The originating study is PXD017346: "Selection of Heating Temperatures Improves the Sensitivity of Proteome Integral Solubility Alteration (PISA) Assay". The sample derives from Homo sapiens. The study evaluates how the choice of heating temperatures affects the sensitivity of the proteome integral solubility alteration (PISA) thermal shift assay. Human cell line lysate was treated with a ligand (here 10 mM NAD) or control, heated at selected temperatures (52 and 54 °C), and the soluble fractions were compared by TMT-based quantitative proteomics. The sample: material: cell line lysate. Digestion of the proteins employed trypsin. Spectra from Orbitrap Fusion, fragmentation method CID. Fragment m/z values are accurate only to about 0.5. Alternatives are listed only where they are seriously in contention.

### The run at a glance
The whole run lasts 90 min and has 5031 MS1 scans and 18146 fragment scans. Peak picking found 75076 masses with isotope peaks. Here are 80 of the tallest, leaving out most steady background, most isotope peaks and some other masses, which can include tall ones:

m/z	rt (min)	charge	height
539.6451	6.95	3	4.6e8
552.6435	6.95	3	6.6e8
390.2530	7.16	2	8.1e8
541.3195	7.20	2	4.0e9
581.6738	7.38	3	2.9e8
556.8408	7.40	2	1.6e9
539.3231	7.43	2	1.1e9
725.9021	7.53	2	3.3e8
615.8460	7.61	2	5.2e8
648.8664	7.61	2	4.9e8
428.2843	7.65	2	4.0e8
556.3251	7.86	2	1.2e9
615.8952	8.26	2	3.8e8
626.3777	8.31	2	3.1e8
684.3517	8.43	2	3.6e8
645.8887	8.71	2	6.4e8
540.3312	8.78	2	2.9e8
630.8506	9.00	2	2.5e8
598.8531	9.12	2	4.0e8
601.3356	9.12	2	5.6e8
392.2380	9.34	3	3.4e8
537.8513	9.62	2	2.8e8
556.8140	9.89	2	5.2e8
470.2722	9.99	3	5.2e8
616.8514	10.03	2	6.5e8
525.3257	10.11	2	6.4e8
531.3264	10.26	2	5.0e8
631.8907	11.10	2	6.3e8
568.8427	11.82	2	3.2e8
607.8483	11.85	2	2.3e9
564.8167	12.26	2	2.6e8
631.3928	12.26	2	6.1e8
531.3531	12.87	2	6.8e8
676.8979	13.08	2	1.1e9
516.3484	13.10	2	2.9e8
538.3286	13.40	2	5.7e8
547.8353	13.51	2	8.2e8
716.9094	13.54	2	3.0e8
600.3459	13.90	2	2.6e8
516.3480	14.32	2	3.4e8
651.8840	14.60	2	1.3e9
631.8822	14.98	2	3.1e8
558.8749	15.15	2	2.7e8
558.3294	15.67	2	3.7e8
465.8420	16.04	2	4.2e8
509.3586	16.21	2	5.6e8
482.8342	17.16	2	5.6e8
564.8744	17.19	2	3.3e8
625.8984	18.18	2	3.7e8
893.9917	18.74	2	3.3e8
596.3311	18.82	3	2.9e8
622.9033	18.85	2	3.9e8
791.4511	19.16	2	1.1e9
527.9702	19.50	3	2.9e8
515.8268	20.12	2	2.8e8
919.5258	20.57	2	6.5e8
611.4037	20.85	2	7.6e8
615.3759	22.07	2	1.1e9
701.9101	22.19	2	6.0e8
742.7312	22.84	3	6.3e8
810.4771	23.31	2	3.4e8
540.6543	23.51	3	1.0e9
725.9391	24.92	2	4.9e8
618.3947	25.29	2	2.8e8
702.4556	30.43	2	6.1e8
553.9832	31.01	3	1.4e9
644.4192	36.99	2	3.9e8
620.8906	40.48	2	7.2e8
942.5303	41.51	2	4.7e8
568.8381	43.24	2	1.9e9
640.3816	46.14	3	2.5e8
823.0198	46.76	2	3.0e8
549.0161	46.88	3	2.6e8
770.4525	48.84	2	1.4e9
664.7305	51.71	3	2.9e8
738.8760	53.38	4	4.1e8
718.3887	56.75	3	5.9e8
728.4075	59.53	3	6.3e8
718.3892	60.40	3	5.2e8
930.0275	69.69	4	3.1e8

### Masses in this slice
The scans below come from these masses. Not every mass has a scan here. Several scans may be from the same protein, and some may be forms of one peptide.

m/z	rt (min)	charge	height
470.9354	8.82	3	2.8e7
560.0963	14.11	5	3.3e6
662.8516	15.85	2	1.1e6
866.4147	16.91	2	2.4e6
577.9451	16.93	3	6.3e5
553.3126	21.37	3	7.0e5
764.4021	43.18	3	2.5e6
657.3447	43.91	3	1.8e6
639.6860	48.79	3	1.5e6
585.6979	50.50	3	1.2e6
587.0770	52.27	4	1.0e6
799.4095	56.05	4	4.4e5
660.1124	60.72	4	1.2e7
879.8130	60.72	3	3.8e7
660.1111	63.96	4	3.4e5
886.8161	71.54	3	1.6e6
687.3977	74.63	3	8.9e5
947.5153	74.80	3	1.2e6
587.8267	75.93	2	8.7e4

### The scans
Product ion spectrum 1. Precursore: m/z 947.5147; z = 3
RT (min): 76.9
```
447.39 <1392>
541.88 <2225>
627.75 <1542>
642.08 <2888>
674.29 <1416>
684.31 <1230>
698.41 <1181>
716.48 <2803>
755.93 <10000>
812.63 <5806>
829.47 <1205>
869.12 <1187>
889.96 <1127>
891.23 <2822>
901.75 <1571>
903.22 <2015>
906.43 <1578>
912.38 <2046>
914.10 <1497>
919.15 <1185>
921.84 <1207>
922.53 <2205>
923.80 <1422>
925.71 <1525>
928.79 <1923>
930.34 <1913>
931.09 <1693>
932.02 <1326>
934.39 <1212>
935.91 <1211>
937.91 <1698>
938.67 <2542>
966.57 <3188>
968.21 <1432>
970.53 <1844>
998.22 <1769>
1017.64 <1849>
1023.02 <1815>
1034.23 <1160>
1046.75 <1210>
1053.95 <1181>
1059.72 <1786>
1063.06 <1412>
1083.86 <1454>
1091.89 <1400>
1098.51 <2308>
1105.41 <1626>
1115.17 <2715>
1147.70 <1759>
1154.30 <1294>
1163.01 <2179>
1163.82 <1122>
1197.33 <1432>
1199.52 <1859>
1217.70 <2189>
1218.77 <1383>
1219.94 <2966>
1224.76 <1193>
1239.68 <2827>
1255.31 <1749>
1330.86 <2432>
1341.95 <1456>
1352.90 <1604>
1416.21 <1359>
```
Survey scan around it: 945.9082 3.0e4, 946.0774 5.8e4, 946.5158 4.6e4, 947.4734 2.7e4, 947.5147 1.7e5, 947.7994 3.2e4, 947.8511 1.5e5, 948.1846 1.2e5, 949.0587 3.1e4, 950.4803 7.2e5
Marked peaks: 755.93 -> b13++ | 812.63 -> b14++ | 1219.94 -> b22++ | 642.08 -> b11++ | 716.48 -> y7+ | 1330.86 -> y13+ | 541.88 -> b9++ | 1217.70 -> y12+ | 1017.64 -> y10+ | 937.91 -> y18++ | 1218.77 -> y12+ isotope | 829.47 -> y8+ | 869.12 -> b15++ | 698.41 -> y7-H2O+ or b12++
What it could be:
- [TMT6plex]-GGLRPGSLDAEIDLLSSTLAELNGGR 99%

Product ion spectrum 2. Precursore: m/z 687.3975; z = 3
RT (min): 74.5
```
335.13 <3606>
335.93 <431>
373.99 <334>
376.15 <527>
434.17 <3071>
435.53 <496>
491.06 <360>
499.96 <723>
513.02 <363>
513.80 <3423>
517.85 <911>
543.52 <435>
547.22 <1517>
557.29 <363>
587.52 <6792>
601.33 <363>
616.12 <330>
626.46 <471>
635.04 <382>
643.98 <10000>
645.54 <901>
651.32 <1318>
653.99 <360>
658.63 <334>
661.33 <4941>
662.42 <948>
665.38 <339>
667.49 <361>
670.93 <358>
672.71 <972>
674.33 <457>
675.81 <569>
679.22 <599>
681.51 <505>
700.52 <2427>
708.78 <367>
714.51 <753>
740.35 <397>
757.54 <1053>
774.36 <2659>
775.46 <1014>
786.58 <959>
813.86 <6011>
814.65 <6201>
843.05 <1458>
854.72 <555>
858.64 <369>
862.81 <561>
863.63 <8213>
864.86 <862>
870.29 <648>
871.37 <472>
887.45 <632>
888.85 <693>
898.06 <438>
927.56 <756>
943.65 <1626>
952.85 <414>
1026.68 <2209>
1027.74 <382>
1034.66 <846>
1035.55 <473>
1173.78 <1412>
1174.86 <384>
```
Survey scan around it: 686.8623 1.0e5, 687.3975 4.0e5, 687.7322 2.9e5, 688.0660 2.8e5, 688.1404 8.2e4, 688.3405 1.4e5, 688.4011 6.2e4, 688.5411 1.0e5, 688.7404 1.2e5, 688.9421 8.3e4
Marked peaks: 643.98 -> b10++ | 863.63 -> b14++ | 587.52 -> b9++ | 813.86 -> b13++ | 661.33 -> y5+ | 335.13 -> y2+ | 513.80 -> b8++ | 434.17 -> y3+ | 774.36 -> y6+ | 700.52 -> b11++ | 1026.68 -> b8+ | 943.65 -> b15++ | 547.22 -> y4+ | 1173.78 -> b9+ | 651.32 -> y11-H2O++ | 757.54 -> b12++ | 775.46 -> y6+ isotope | 662.42 -> y5+ isotope | 517.85 -> y8++ | 1034.66 -> y8+ | 927.56 -> b7+ | 887.45 -> y7+ | 1035.55 -> y8+ isotope | 626.46 -> b4-H2O+ | 1174.86 -> b9+ isotope | 1027.74 -> b8+ isotope | 708.78 -> y12++
What it could be:
- [TMT6plex]-SILTPEGVFILNLVC[Carbamidomethyl]R 99%

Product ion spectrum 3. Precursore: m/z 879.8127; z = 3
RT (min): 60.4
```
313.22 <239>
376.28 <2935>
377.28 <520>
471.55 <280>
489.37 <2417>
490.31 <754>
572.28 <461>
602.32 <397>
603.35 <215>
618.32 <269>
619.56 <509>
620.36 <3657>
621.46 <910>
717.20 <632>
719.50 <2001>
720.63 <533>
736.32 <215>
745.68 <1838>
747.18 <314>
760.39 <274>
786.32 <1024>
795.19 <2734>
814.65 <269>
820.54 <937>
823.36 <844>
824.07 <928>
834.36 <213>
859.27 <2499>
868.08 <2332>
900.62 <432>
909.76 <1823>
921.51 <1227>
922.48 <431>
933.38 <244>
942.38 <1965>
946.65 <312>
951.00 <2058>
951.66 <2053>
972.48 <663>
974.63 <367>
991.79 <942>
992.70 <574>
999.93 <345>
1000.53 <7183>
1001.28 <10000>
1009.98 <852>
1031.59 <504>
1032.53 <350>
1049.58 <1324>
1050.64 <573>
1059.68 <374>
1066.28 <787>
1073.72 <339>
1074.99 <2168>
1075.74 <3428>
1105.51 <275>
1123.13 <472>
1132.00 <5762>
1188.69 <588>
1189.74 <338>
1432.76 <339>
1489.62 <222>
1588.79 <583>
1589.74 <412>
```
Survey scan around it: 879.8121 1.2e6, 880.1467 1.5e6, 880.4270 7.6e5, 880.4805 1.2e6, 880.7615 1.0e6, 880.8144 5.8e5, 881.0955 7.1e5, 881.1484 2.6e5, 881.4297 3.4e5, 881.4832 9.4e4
Marked peaks: 1000.53 -> b18-H2O++ | 1132.00 -> b20++ | 620.36 -> y3+ | 376.28 -> y1+ | 795.19 -> b13++ | 859.27 -> b15++ | 489.37 -> y2+ | 1074.99 -> b19++ | 951.00 -> b17-H2O++ | 719.50 -> y4+ | 745.68 -> b12++ | 909.76 -> b16++ | 1049.58 -> y8+ | 921.51 -> y6+ | 820.54 -> y5+ | 621.46 -> y3+ isotope | 1009.98 -> b18++ | 823.36 -> b14++ | 490.31 -> y2+ isotope | 1188.69 -> b9+ | 1588.79 -> b13+ | 1050.64 -> y8+ isotope | 720.63 -> y4+ isotope | 377.28 -> y1+ isotope | 572.28 -> b4+ | 900.62 -> b16-H2O++ | 922.48 -> y6+ isotope | 1589.74 -> b13+ isotope | 602.32 -> y3-H2O+ | 1059.68 -> b8+ | 974.63 -> y7-H2O+ | 1432.76 -> b11+ | 1189.74 -> b9+ isotope | 946.65 -> b7+ | 760.39 -> b6+ | 1489.62 -> b12+
What it could be:
- [TMT6plex]-LSAASTWLEDEGVGATTVMLK[TMT6plex] 99%

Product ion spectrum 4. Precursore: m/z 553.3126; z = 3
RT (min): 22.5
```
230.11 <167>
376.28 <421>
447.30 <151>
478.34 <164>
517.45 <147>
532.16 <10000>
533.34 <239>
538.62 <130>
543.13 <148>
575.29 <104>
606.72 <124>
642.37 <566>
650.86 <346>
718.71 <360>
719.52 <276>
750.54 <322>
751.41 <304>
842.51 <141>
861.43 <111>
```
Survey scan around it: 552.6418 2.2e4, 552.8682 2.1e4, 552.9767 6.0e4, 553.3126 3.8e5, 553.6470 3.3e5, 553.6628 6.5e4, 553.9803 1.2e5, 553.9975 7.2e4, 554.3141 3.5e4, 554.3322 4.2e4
Marked peaks: none made
What it could be: no reliable match

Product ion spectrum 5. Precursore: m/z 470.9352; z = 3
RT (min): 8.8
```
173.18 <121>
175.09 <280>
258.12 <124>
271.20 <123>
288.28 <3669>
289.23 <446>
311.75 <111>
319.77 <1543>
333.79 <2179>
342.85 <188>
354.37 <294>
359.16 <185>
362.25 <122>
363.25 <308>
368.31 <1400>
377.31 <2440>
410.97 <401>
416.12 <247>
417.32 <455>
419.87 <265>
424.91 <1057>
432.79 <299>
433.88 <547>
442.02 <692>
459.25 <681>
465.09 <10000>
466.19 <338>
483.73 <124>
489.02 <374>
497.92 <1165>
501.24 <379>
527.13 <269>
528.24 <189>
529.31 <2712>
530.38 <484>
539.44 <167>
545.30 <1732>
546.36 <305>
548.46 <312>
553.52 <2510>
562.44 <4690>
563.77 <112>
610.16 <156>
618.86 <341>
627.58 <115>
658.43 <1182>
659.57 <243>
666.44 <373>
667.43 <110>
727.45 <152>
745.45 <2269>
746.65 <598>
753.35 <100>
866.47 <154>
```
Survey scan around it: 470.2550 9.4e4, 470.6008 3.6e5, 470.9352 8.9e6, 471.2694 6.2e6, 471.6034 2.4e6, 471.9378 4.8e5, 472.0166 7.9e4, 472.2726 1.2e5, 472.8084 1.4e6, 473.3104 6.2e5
Marked peaks: 465.09 -> p-H2O+++ | 562.44 -> b8++ | 288.28 -> y2+ | 529.31 -> b3+ | 553.52 -> b8-H2O++ | 377.31 -> b5++ | 745.45 -> y6+ | 333.79 -> b4++ | 545.30 -> y4+ | 368.31 -> b5-H2O++ | 658.43 -> y5+ | 497.92 -> b7++ | 424.91 -> b6-H2O++ | 442.02 -> y7++ | 746.65 -> y6+ isotope | 433.88 -> b6++ | 530.38 -> b3+ isotope | 417.32 -> y3+ | 666.44 -> b4+ | 618.86 -> b9++ | 546.36 -> y4+ isotope | 432.79 -> y7-H2O++ | 175.09 -> y1+ | 527.13 -> y9++ | 659.57 -> y5+ isotope | 667.43 -> b4+ isotope
What it could be:
- [TMT6plex]-EGLHSLQEIR 99%

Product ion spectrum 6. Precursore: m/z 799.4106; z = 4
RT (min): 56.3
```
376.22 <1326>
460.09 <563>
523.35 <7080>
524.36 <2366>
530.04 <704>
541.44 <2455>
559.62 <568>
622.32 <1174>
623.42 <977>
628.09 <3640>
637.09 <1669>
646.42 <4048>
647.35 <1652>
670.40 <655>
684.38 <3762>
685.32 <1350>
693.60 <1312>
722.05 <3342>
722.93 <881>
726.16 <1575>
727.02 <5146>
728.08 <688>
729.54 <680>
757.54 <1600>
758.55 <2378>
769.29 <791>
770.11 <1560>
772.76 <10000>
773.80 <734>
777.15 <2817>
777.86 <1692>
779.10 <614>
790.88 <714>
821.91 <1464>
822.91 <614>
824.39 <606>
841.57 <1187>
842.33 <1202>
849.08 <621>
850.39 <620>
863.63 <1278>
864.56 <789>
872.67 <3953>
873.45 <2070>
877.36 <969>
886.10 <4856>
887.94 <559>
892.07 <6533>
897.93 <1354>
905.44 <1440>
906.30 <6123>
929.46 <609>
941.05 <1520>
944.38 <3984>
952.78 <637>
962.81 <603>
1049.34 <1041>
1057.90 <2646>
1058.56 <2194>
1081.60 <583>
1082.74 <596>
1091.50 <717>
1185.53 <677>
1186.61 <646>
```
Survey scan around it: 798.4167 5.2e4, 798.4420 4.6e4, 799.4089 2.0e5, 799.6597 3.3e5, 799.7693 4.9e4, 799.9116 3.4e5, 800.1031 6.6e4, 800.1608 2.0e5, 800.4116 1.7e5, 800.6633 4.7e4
Marked peaks: 523.35 -> y2+ | 646.42 -> y9++ | 872.67 -> b14++ | 722.05 -> b11++ | 777.15 -> y11++ | 1057.90 -> b17++ | 541.44 -> y7++ | 524.36 -> y2+ isotope | 757.54 -> b12++ | 821.91 -> b13++ | 905.44 -> y14++ | 376.22 -> y1+ | 863.63 -> b14-H2O++ | 841.57 -> y12++ | 622.32 -> y3+ | 877.36 -> y13++ | 1185.53 -> b8+ | 1081.60 -> y7+ | 460.09 -> b2+
What it could be:
- [TMT6plex]-TEAYEYAQSLGAETC[Carbamidomethyl]PLPSFQVFK[TMT6plex] 99%

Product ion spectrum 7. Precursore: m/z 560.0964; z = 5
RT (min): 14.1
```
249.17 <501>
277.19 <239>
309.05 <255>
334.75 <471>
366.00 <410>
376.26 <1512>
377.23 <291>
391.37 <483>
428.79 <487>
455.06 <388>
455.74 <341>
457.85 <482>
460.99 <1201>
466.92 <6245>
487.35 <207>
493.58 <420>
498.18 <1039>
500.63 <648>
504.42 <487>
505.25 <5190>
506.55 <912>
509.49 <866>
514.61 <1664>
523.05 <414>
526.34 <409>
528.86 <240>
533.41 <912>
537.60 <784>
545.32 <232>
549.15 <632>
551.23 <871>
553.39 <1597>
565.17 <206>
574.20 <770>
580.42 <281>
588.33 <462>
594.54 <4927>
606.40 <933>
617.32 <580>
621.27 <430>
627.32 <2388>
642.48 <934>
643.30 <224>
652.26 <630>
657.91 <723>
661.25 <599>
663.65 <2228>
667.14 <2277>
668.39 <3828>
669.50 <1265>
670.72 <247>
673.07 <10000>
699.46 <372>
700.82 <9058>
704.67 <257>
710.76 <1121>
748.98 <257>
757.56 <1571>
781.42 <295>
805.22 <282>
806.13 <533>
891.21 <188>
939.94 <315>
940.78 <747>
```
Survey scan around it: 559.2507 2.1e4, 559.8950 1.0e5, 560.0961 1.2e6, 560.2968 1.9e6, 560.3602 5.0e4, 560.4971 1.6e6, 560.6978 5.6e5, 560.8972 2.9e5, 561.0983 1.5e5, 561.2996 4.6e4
Marked peaks: 673.07 -> b15+++ | 700.82 -> b10++ | 466.92 -> y9+++ | 505.25 -> y2+ | 594.54 -> b8++ | 668.39 -> y3+ | 627.32 -> b14+++ | 514.61 -> b7++ | 757.56 -> b11++ | 376.26 -> y1+ | 669.50 -> y3+ isotope | 642.48 -> y8++ | 551.23 -> b12+++ | 509.49 -> y6++ | 699.46 -> y9++ | 939.94 -> b14++ | 781.42 -> y4+ | 377.23 -> y1+ isotope | 487.35 -> y2-H2O+
What it could be:
- [TMT6plex]-DRTQIAIC[Carbamidomethyl]PN[Deamidated]NHEVHIYEK[TMT6plex] 55%
- [TMT6plex]-DRTQIAIC[Carbamidomethyl]PNN[Deamidated]HEVHIYEK[TMT6plex] 20%
- [TMT6plex]-DRTQ[Deamidated]IAIC[Carbamidomethyl]PNNHEVHIYEK[TMT6plex] 15%
Too few site-determining ions to place the modification firmly.

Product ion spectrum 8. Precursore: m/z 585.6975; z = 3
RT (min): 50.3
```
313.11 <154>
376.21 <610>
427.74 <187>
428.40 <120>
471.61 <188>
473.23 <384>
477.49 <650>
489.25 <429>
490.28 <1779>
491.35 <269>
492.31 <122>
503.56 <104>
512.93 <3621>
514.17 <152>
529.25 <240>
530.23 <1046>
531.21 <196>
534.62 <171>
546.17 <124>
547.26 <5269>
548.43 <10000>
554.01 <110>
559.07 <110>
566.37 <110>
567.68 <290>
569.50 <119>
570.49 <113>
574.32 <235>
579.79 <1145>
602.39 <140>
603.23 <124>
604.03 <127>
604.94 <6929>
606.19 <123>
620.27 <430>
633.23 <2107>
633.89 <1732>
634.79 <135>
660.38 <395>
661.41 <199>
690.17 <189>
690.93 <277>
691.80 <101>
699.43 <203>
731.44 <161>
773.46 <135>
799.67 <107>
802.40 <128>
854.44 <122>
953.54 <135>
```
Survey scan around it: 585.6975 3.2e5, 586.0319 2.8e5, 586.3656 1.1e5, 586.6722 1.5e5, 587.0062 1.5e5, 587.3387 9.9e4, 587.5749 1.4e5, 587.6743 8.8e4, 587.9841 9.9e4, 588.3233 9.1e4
Marked peaks: none made
What it could be: no confident match

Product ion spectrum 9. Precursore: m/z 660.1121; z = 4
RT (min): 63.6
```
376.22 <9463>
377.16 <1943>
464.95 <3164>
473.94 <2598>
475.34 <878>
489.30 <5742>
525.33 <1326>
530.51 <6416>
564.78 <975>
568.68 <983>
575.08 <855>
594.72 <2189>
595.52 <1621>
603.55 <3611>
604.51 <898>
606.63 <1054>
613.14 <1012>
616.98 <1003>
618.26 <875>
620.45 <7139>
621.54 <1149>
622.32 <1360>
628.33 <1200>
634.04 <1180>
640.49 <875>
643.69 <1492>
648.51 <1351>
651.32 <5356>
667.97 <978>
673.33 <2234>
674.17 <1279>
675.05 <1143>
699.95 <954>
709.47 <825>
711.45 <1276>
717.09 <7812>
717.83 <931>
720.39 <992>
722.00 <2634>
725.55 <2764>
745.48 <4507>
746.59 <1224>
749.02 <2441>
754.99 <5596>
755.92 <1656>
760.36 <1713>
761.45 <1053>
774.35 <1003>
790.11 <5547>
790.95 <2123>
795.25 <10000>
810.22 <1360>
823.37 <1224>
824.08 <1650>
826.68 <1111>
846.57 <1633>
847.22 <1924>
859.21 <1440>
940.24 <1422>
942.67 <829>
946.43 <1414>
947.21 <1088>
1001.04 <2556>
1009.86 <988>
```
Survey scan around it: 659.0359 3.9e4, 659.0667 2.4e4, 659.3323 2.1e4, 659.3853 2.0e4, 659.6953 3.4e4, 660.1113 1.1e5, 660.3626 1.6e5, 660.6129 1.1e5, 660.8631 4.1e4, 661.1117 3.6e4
Same neutral mass as scan 3, in a different charge state, but 3 min later. Shared peaks include that scan's b7+, b12++, b13++, b14++, b15++, y1+, y2+ and y3+.
Marked peaks: 795.25 -> b13++ | 376.22 -> y1+ | 717.09 -> b11++ | 620.45 -> y3+ | 489.30 -> y2+ | 790.11 -> y13++ | 745.48 -> b12++ | 603.55 -> y10++ | 725.55 -> y12++ | 377.16 -> y1+ isotope | 760.36 -> b6+ | 846.57 -> y14++ | 859.21 -> b15++ | 946.43 -> b7+ | 823.37 -> b14++ | 621.54 -> y3+ isotope | 761.45 -> b6+ isotope | 667.97 -> y11++
What it could be:
- [TMT6plex]-LSAASTWLEDEGVGATTVMLK[TMT6plex] 99%

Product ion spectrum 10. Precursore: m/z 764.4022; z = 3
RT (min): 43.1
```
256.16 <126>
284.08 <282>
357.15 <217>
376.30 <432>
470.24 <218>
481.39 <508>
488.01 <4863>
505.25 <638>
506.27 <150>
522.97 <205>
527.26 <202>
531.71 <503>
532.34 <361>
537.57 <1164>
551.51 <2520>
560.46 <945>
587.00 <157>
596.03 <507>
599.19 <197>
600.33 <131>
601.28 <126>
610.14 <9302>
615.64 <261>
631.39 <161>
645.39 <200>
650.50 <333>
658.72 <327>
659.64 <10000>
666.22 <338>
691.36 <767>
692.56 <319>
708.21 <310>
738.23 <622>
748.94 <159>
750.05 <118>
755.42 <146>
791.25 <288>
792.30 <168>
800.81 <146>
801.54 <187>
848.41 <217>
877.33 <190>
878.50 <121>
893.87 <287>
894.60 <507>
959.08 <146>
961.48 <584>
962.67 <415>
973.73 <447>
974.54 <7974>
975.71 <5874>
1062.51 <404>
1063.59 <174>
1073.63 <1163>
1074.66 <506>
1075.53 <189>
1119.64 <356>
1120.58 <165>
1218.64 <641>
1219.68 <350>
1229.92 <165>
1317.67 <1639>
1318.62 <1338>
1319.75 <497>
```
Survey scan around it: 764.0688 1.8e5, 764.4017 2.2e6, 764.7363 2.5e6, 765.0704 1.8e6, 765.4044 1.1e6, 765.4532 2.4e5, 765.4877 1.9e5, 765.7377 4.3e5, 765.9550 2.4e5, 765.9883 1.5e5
Marked peaks: 659.64 -> b12++ | 610.14 -> b11++ | 974.54 -> y5+ | 975.71 -> y5+ isotope | 488.01 -> y5++ | 551.51 -> b10-H2O++ | 1317.67 -> b12+ | 1318.62 -> b12+ isotope | 537.57 -> y6++ | 1073.63 -> y6+ | 560.46 -> b10++ | 691.36 -> y3+ | 1218.64 -> b11+ | 505.25 -> y2+ | 961.48 -> b8+ | 481.39 -> b8++ | 1074.66 -> y6+ isotope | 531.71 -> b9++ | 376.30 -> y1+ | 962.67 -> b8+ isotope | 1062.51 -> b9+ | 1119.64 -> b10+ | 1219.68 -> b11+ isotope | 650.50 -> b12-H2O++ | 791.25 -> b6+ | 893.87 -> b15++ | 615.64 -> y8++ | 848.41 -> b7+ | 1063.59 -> b9+ isotope | 792.30 -> b6+ isotope | 1120.58 -> b10+ isotope | 631.39 -> b5+ | 506.27 -> y2+ isotope
What it could be:
- [TMT6plex]-ESGGAC[Carbamidomethyl]GITGVVPWWEK[TMT6plex] 99%

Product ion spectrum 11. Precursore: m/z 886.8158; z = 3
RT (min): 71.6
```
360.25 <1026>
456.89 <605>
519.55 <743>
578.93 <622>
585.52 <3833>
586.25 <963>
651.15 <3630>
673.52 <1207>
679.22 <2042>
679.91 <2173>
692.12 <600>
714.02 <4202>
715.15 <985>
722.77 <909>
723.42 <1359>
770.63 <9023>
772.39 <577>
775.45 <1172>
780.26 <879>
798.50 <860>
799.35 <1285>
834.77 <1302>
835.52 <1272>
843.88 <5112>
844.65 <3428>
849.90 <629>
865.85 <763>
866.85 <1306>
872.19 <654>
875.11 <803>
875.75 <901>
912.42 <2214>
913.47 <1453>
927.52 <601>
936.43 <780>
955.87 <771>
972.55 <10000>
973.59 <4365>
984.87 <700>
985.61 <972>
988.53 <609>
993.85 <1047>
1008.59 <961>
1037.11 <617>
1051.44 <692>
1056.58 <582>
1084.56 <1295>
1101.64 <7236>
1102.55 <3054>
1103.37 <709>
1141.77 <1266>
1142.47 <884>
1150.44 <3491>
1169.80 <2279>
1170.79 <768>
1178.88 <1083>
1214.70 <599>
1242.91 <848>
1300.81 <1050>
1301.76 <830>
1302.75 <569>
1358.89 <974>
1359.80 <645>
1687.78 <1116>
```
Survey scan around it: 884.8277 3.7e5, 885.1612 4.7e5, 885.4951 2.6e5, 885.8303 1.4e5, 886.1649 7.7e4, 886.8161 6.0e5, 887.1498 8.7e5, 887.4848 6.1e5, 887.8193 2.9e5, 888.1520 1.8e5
Marked peaks: 972.55 -> y9+ | 770.63 -> b14-H2O++ | 1101.64 -> y10+ | 843.88 -> b15++ | 973.59 -> y9+ isotope | 714.02 -> b13-H2O++ | 585.52 -> b10++ | 651.15 -> y12++ or b11++ | 1150.44 -> b21++ | 1102.55 -> y10+ isotope | 1169.80 -> b10+ | 912.42 -> b7+ | 913.47 -> b7+ isotope | 1084.56 -> y10-NH3+ or b20-H2O++ | 799.35 -> b6+ | 673.52 -> y6+ | 1178.88 -> b22++ | 1300.81 -> b11+ | 993.85 -> b18++ | 360.25 -> y3+ | 1358.89 -> y13+ | 586.25 -> y5+ | 722.77 -> b13++ | 875.75 -> y8+ | 1242.91 -> b23++ | 1170.79 -> b10+ isotope | 1359.80 -> y13+ isotope | 1037.11 -> b19++ | 456.89 -> b7++ | 1214.70 -> y11+ | 1056.58 -> b9+
What it could be:
- [TMT6plex]-PASSNLLSGLMGSLEPTTSLLGQR 99%

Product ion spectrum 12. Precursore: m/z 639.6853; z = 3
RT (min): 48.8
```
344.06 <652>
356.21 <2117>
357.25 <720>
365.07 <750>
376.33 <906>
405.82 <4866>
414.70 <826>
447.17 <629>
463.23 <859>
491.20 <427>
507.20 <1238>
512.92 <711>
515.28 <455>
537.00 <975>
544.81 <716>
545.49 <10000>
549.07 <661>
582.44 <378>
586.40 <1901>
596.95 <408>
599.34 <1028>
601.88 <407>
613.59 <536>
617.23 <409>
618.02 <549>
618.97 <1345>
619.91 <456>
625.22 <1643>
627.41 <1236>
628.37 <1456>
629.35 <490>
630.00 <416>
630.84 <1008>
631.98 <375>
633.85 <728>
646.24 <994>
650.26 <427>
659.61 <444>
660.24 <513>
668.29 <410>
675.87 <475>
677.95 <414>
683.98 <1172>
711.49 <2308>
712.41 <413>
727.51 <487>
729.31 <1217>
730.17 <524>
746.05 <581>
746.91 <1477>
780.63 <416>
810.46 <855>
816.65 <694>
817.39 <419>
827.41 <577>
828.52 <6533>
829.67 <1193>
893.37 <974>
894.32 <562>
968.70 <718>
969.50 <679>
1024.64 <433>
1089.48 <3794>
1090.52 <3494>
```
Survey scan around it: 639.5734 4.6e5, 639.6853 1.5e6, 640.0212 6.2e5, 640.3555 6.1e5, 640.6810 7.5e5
Marked peaks: 545.49 -> y9++ | 828.52 -> b6+ | 1089.48 -> y9+ | 628.37 -> b4+ | 729.31 -> b5+ or y6-NH3+ | 829.67 -> b6+ isotope | 599.34 -> y5+ | 893.37 -> y7+ | 463.23 -> b7++ | 810.46 -> b6-H2O+ | 414.70 -> b6++ | 512.92 -> b8++ | 447.17 -> y7++ | 894.32 -> y7+ isotope | 629.35 -> b4+ isotope | 515.28 -> b3+ | 1024.64 -> b8+
What it could be:
- [TMT6plex]-DAVITVPVFFNQAE[Dehydrated]R 85%

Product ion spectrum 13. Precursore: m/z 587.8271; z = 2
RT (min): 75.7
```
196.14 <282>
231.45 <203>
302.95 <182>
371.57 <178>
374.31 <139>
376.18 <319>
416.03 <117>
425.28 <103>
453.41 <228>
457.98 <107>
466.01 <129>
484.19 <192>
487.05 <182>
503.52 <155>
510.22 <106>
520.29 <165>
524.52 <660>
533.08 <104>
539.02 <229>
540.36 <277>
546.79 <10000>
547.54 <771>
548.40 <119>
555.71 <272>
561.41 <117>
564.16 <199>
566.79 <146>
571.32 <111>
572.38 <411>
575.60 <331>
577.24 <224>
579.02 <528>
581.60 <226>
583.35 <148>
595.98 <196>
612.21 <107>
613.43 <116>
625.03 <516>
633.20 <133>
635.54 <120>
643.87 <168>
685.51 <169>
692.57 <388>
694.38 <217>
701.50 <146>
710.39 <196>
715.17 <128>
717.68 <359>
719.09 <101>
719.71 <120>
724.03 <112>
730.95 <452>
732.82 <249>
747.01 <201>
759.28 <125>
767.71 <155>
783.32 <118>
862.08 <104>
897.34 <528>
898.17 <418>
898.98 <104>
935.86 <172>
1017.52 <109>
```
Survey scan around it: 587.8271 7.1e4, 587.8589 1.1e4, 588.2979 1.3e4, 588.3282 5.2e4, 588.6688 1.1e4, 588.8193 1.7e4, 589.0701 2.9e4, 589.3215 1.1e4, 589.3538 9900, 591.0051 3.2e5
Marked peaks: none made
What it could be: unassigned

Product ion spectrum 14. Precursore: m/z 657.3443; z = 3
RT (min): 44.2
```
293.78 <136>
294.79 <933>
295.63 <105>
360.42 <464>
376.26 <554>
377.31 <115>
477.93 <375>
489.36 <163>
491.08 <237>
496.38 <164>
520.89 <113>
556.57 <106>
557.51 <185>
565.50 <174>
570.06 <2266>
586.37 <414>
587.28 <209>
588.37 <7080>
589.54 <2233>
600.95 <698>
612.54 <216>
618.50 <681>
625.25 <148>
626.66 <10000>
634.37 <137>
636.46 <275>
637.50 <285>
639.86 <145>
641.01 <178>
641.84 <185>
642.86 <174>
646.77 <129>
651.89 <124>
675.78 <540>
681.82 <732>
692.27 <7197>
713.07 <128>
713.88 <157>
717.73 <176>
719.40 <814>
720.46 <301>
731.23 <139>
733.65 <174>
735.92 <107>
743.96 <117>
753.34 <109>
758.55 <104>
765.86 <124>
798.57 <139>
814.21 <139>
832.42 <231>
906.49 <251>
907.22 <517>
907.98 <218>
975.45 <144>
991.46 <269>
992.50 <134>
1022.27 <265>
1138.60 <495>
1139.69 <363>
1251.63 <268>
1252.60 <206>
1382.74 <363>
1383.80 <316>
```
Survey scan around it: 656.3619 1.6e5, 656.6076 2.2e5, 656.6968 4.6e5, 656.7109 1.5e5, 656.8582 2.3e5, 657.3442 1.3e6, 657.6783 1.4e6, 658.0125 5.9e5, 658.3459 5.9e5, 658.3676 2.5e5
Marked peaks: 626.66 -> b9++ | 692.27 -> y9++ | 588.37 -> b3+ | 589.54 -> b3+ isotope | 294.79 -> b3++ | 719.40 -> b10++ | 376.26 -> y1+ | 1382.74 -> y9+ | 1383.80 -> y9+ isotope | 991.46 -> y6+ | 992.50 -> y6+ isotope | 377.31 -> y1+ isotope
What it could be:
- [TMT6plex]-VC[Carbamidomethyl]VEFDGESWRK[TMT6plex] 30%

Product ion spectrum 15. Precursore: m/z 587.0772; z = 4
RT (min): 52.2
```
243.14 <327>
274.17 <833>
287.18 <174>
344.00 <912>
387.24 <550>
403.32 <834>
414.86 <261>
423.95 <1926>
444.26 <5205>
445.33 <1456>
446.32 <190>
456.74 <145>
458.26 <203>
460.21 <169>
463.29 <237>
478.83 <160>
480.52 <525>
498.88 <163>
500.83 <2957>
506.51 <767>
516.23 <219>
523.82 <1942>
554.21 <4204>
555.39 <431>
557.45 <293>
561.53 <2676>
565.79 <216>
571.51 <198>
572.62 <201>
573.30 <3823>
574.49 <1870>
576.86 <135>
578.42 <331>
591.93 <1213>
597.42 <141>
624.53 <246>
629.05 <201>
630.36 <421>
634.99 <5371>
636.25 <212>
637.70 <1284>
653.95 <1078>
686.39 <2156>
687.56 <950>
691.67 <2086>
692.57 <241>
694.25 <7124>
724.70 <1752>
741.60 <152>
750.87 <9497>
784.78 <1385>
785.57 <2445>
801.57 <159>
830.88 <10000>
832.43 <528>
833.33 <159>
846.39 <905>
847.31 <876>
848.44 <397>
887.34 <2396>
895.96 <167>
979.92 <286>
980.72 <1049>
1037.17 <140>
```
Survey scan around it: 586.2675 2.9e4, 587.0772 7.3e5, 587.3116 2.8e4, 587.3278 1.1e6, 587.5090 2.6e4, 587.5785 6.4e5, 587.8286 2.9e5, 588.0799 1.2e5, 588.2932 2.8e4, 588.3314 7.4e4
Marked peaks: 830.88 -> b12++ | 750.87 -> b11++ | 694.25 -> b10++ | 444.26 -> y4+ | 573.30 -> y5+ | 887.34 -> b13++ | 686.39 -> y6+ | 423.95 -> y7++ | 574.49 -> y5+ isotope | 445.33 -> y4+ isotope | 637.70 -> b9++ | 687.56 -> y6+ isotope | 344.00 -> y6++ | 846.39 -> y7+ | 274.17 -> y2+ | 387.24 -> y3+ | 480.52 -> y8++ | 557.45 -> b3+ | 979.92 -> b15++ | 458.26 -> b2+
What it could be:
- [TMT6plex]-IDVPANRYDLLC[Carbamidomethyl]LEGLVR 99%

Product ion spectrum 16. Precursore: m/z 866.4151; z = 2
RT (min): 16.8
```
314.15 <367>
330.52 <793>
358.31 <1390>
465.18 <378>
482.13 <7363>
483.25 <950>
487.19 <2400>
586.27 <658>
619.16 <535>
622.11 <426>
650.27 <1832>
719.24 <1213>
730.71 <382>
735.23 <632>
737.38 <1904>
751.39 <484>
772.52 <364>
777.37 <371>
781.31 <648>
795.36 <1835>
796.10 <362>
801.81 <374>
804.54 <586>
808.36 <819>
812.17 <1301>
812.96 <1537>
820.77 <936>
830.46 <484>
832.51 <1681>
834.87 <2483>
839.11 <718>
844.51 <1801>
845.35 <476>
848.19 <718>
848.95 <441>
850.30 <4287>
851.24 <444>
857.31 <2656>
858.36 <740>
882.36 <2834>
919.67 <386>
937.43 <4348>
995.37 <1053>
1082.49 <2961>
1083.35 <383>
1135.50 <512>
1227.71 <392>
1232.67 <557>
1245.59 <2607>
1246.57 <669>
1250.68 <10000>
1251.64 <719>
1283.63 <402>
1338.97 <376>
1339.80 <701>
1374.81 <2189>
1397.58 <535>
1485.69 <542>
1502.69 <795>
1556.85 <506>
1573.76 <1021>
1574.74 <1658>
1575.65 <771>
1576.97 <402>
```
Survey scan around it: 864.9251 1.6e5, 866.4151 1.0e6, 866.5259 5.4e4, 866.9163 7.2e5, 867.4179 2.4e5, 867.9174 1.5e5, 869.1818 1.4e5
Marked peaks: 1250.68 -> b9+ | 482.13 -> y3+ | 937.43 -> b6+ | 850.30 -> b5+ | 1082.49 -> y9+ | 882.36 -> y7+ | 857.31 -> p-H2O++ | 1245.59 -> y10+ | 487.19 -> b2+ | 1374.81 -> y11+ | 737.38 -> b4+ | 795.36 -> y6+ | 650.27 -> b3+ | 832.51 -> b5-H2O+ | 358.31 -> b1+ | 719.24 -> b4-H2O+ | 995.37 -> y8+ | 483.25 -> y3+ isotope | 1251.64 -> b9+ isotope | 1246.57 -> y10+ isotope | 1232.67 -> b9-H2O+ | 1397.58 -> b10+ | 1135.50 -> b8+ | 851.24 -> b5+ isotope | 1083.35 -> y9+ isotope | 465.18 -> y3-NH3+ | 777.37 -> y6-H2O+
What it could be:
- [TMT6plex]-QEYSISPTDFC[Carbamidomethyl]R 99%

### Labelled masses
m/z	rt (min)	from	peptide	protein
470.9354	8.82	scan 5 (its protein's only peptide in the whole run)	[TMT6plex]-EGLHSLQEIR	MICA (rests on one peptide)
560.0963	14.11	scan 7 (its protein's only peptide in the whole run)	[TMT6plex]-DRTQIAIC[Carbamidomethyl]PN[Deamidated]NHEVHIYEK[TMT6plex] (site uncertain)	ARPC1B (rests on one peptide)
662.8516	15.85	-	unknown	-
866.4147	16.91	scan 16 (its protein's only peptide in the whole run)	[TMT6plex]-QEYSISPTDFC[Carbamidomethyl]R	RHOT1 (rests on one peptide)
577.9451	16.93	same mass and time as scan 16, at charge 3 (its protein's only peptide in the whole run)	[TMT6plex]-QEYSISPTDFC[Carbamidomethyl]R	RHOT1 (rests on one peptide)
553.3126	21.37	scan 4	unknown	-
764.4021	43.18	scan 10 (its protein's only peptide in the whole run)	[TMT6plex]-ESGGAC[Carbamidomethyl]GITGVVPWWEK[TMT6plex]	GPATCH2 (rests on one peptide)
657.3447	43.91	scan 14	[TMT6plex]-VC[Carbamidomethyl]VEFDGESWRK[TMT6plex] (only a guess)	KDM3A, if the peptide is right
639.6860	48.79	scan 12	[TMT6plex]-DAVITVPVFFNQAE[Dehydrated]R	HYOU1
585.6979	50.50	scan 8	unknown	-
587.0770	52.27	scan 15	[TMT6plex]-IDVPANRYDLLC[Carbamidomethyl]LEGLVR	FARSB
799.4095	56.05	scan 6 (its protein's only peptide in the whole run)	[TMT6plex]-TEAYEYAQSLGAETC[Carbamidomethyl]PLPSFQVFK[TMT6plex]	SEC16A (rests on one peptide)
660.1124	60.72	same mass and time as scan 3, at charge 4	[TMT6plex]-LSAASTWLEDEGVGATTVMLK[TMT6plex]	HYOU1
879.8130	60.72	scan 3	[TMT6plex]-LSAASTWLEDEGVGATTVMLK[TMT6plex]	HYOU1
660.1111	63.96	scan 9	[TMT6plex]-LSAASTWLEDEGVGATTVMLK[TMT6plex]	HYOU1
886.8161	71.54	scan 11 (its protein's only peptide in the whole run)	[TMT6plex]-PASSNLLSGLMGSLEPTTSLLGQR	EIF4ENIF1 (rests on one peptide)
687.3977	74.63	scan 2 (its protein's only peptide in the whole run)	[TMT6plex]-SILTPEGVFILNLVC[Carbamidomethyl]R	METTL13 (rests on one peptide)
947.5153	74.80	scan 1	[TMT6plex]-GGLRPGSLDAEIDLLSSTLAELNGGR	TRIP6
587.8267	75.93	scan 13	unknown	-

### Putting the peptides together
- Scans 3, 9 and 12: 2 peptides of Hypoxia up-regulated protein 1 (HYOU1, Q9Y4L1). These scans cover residues 171-185 and 775-795 of its 999 residues.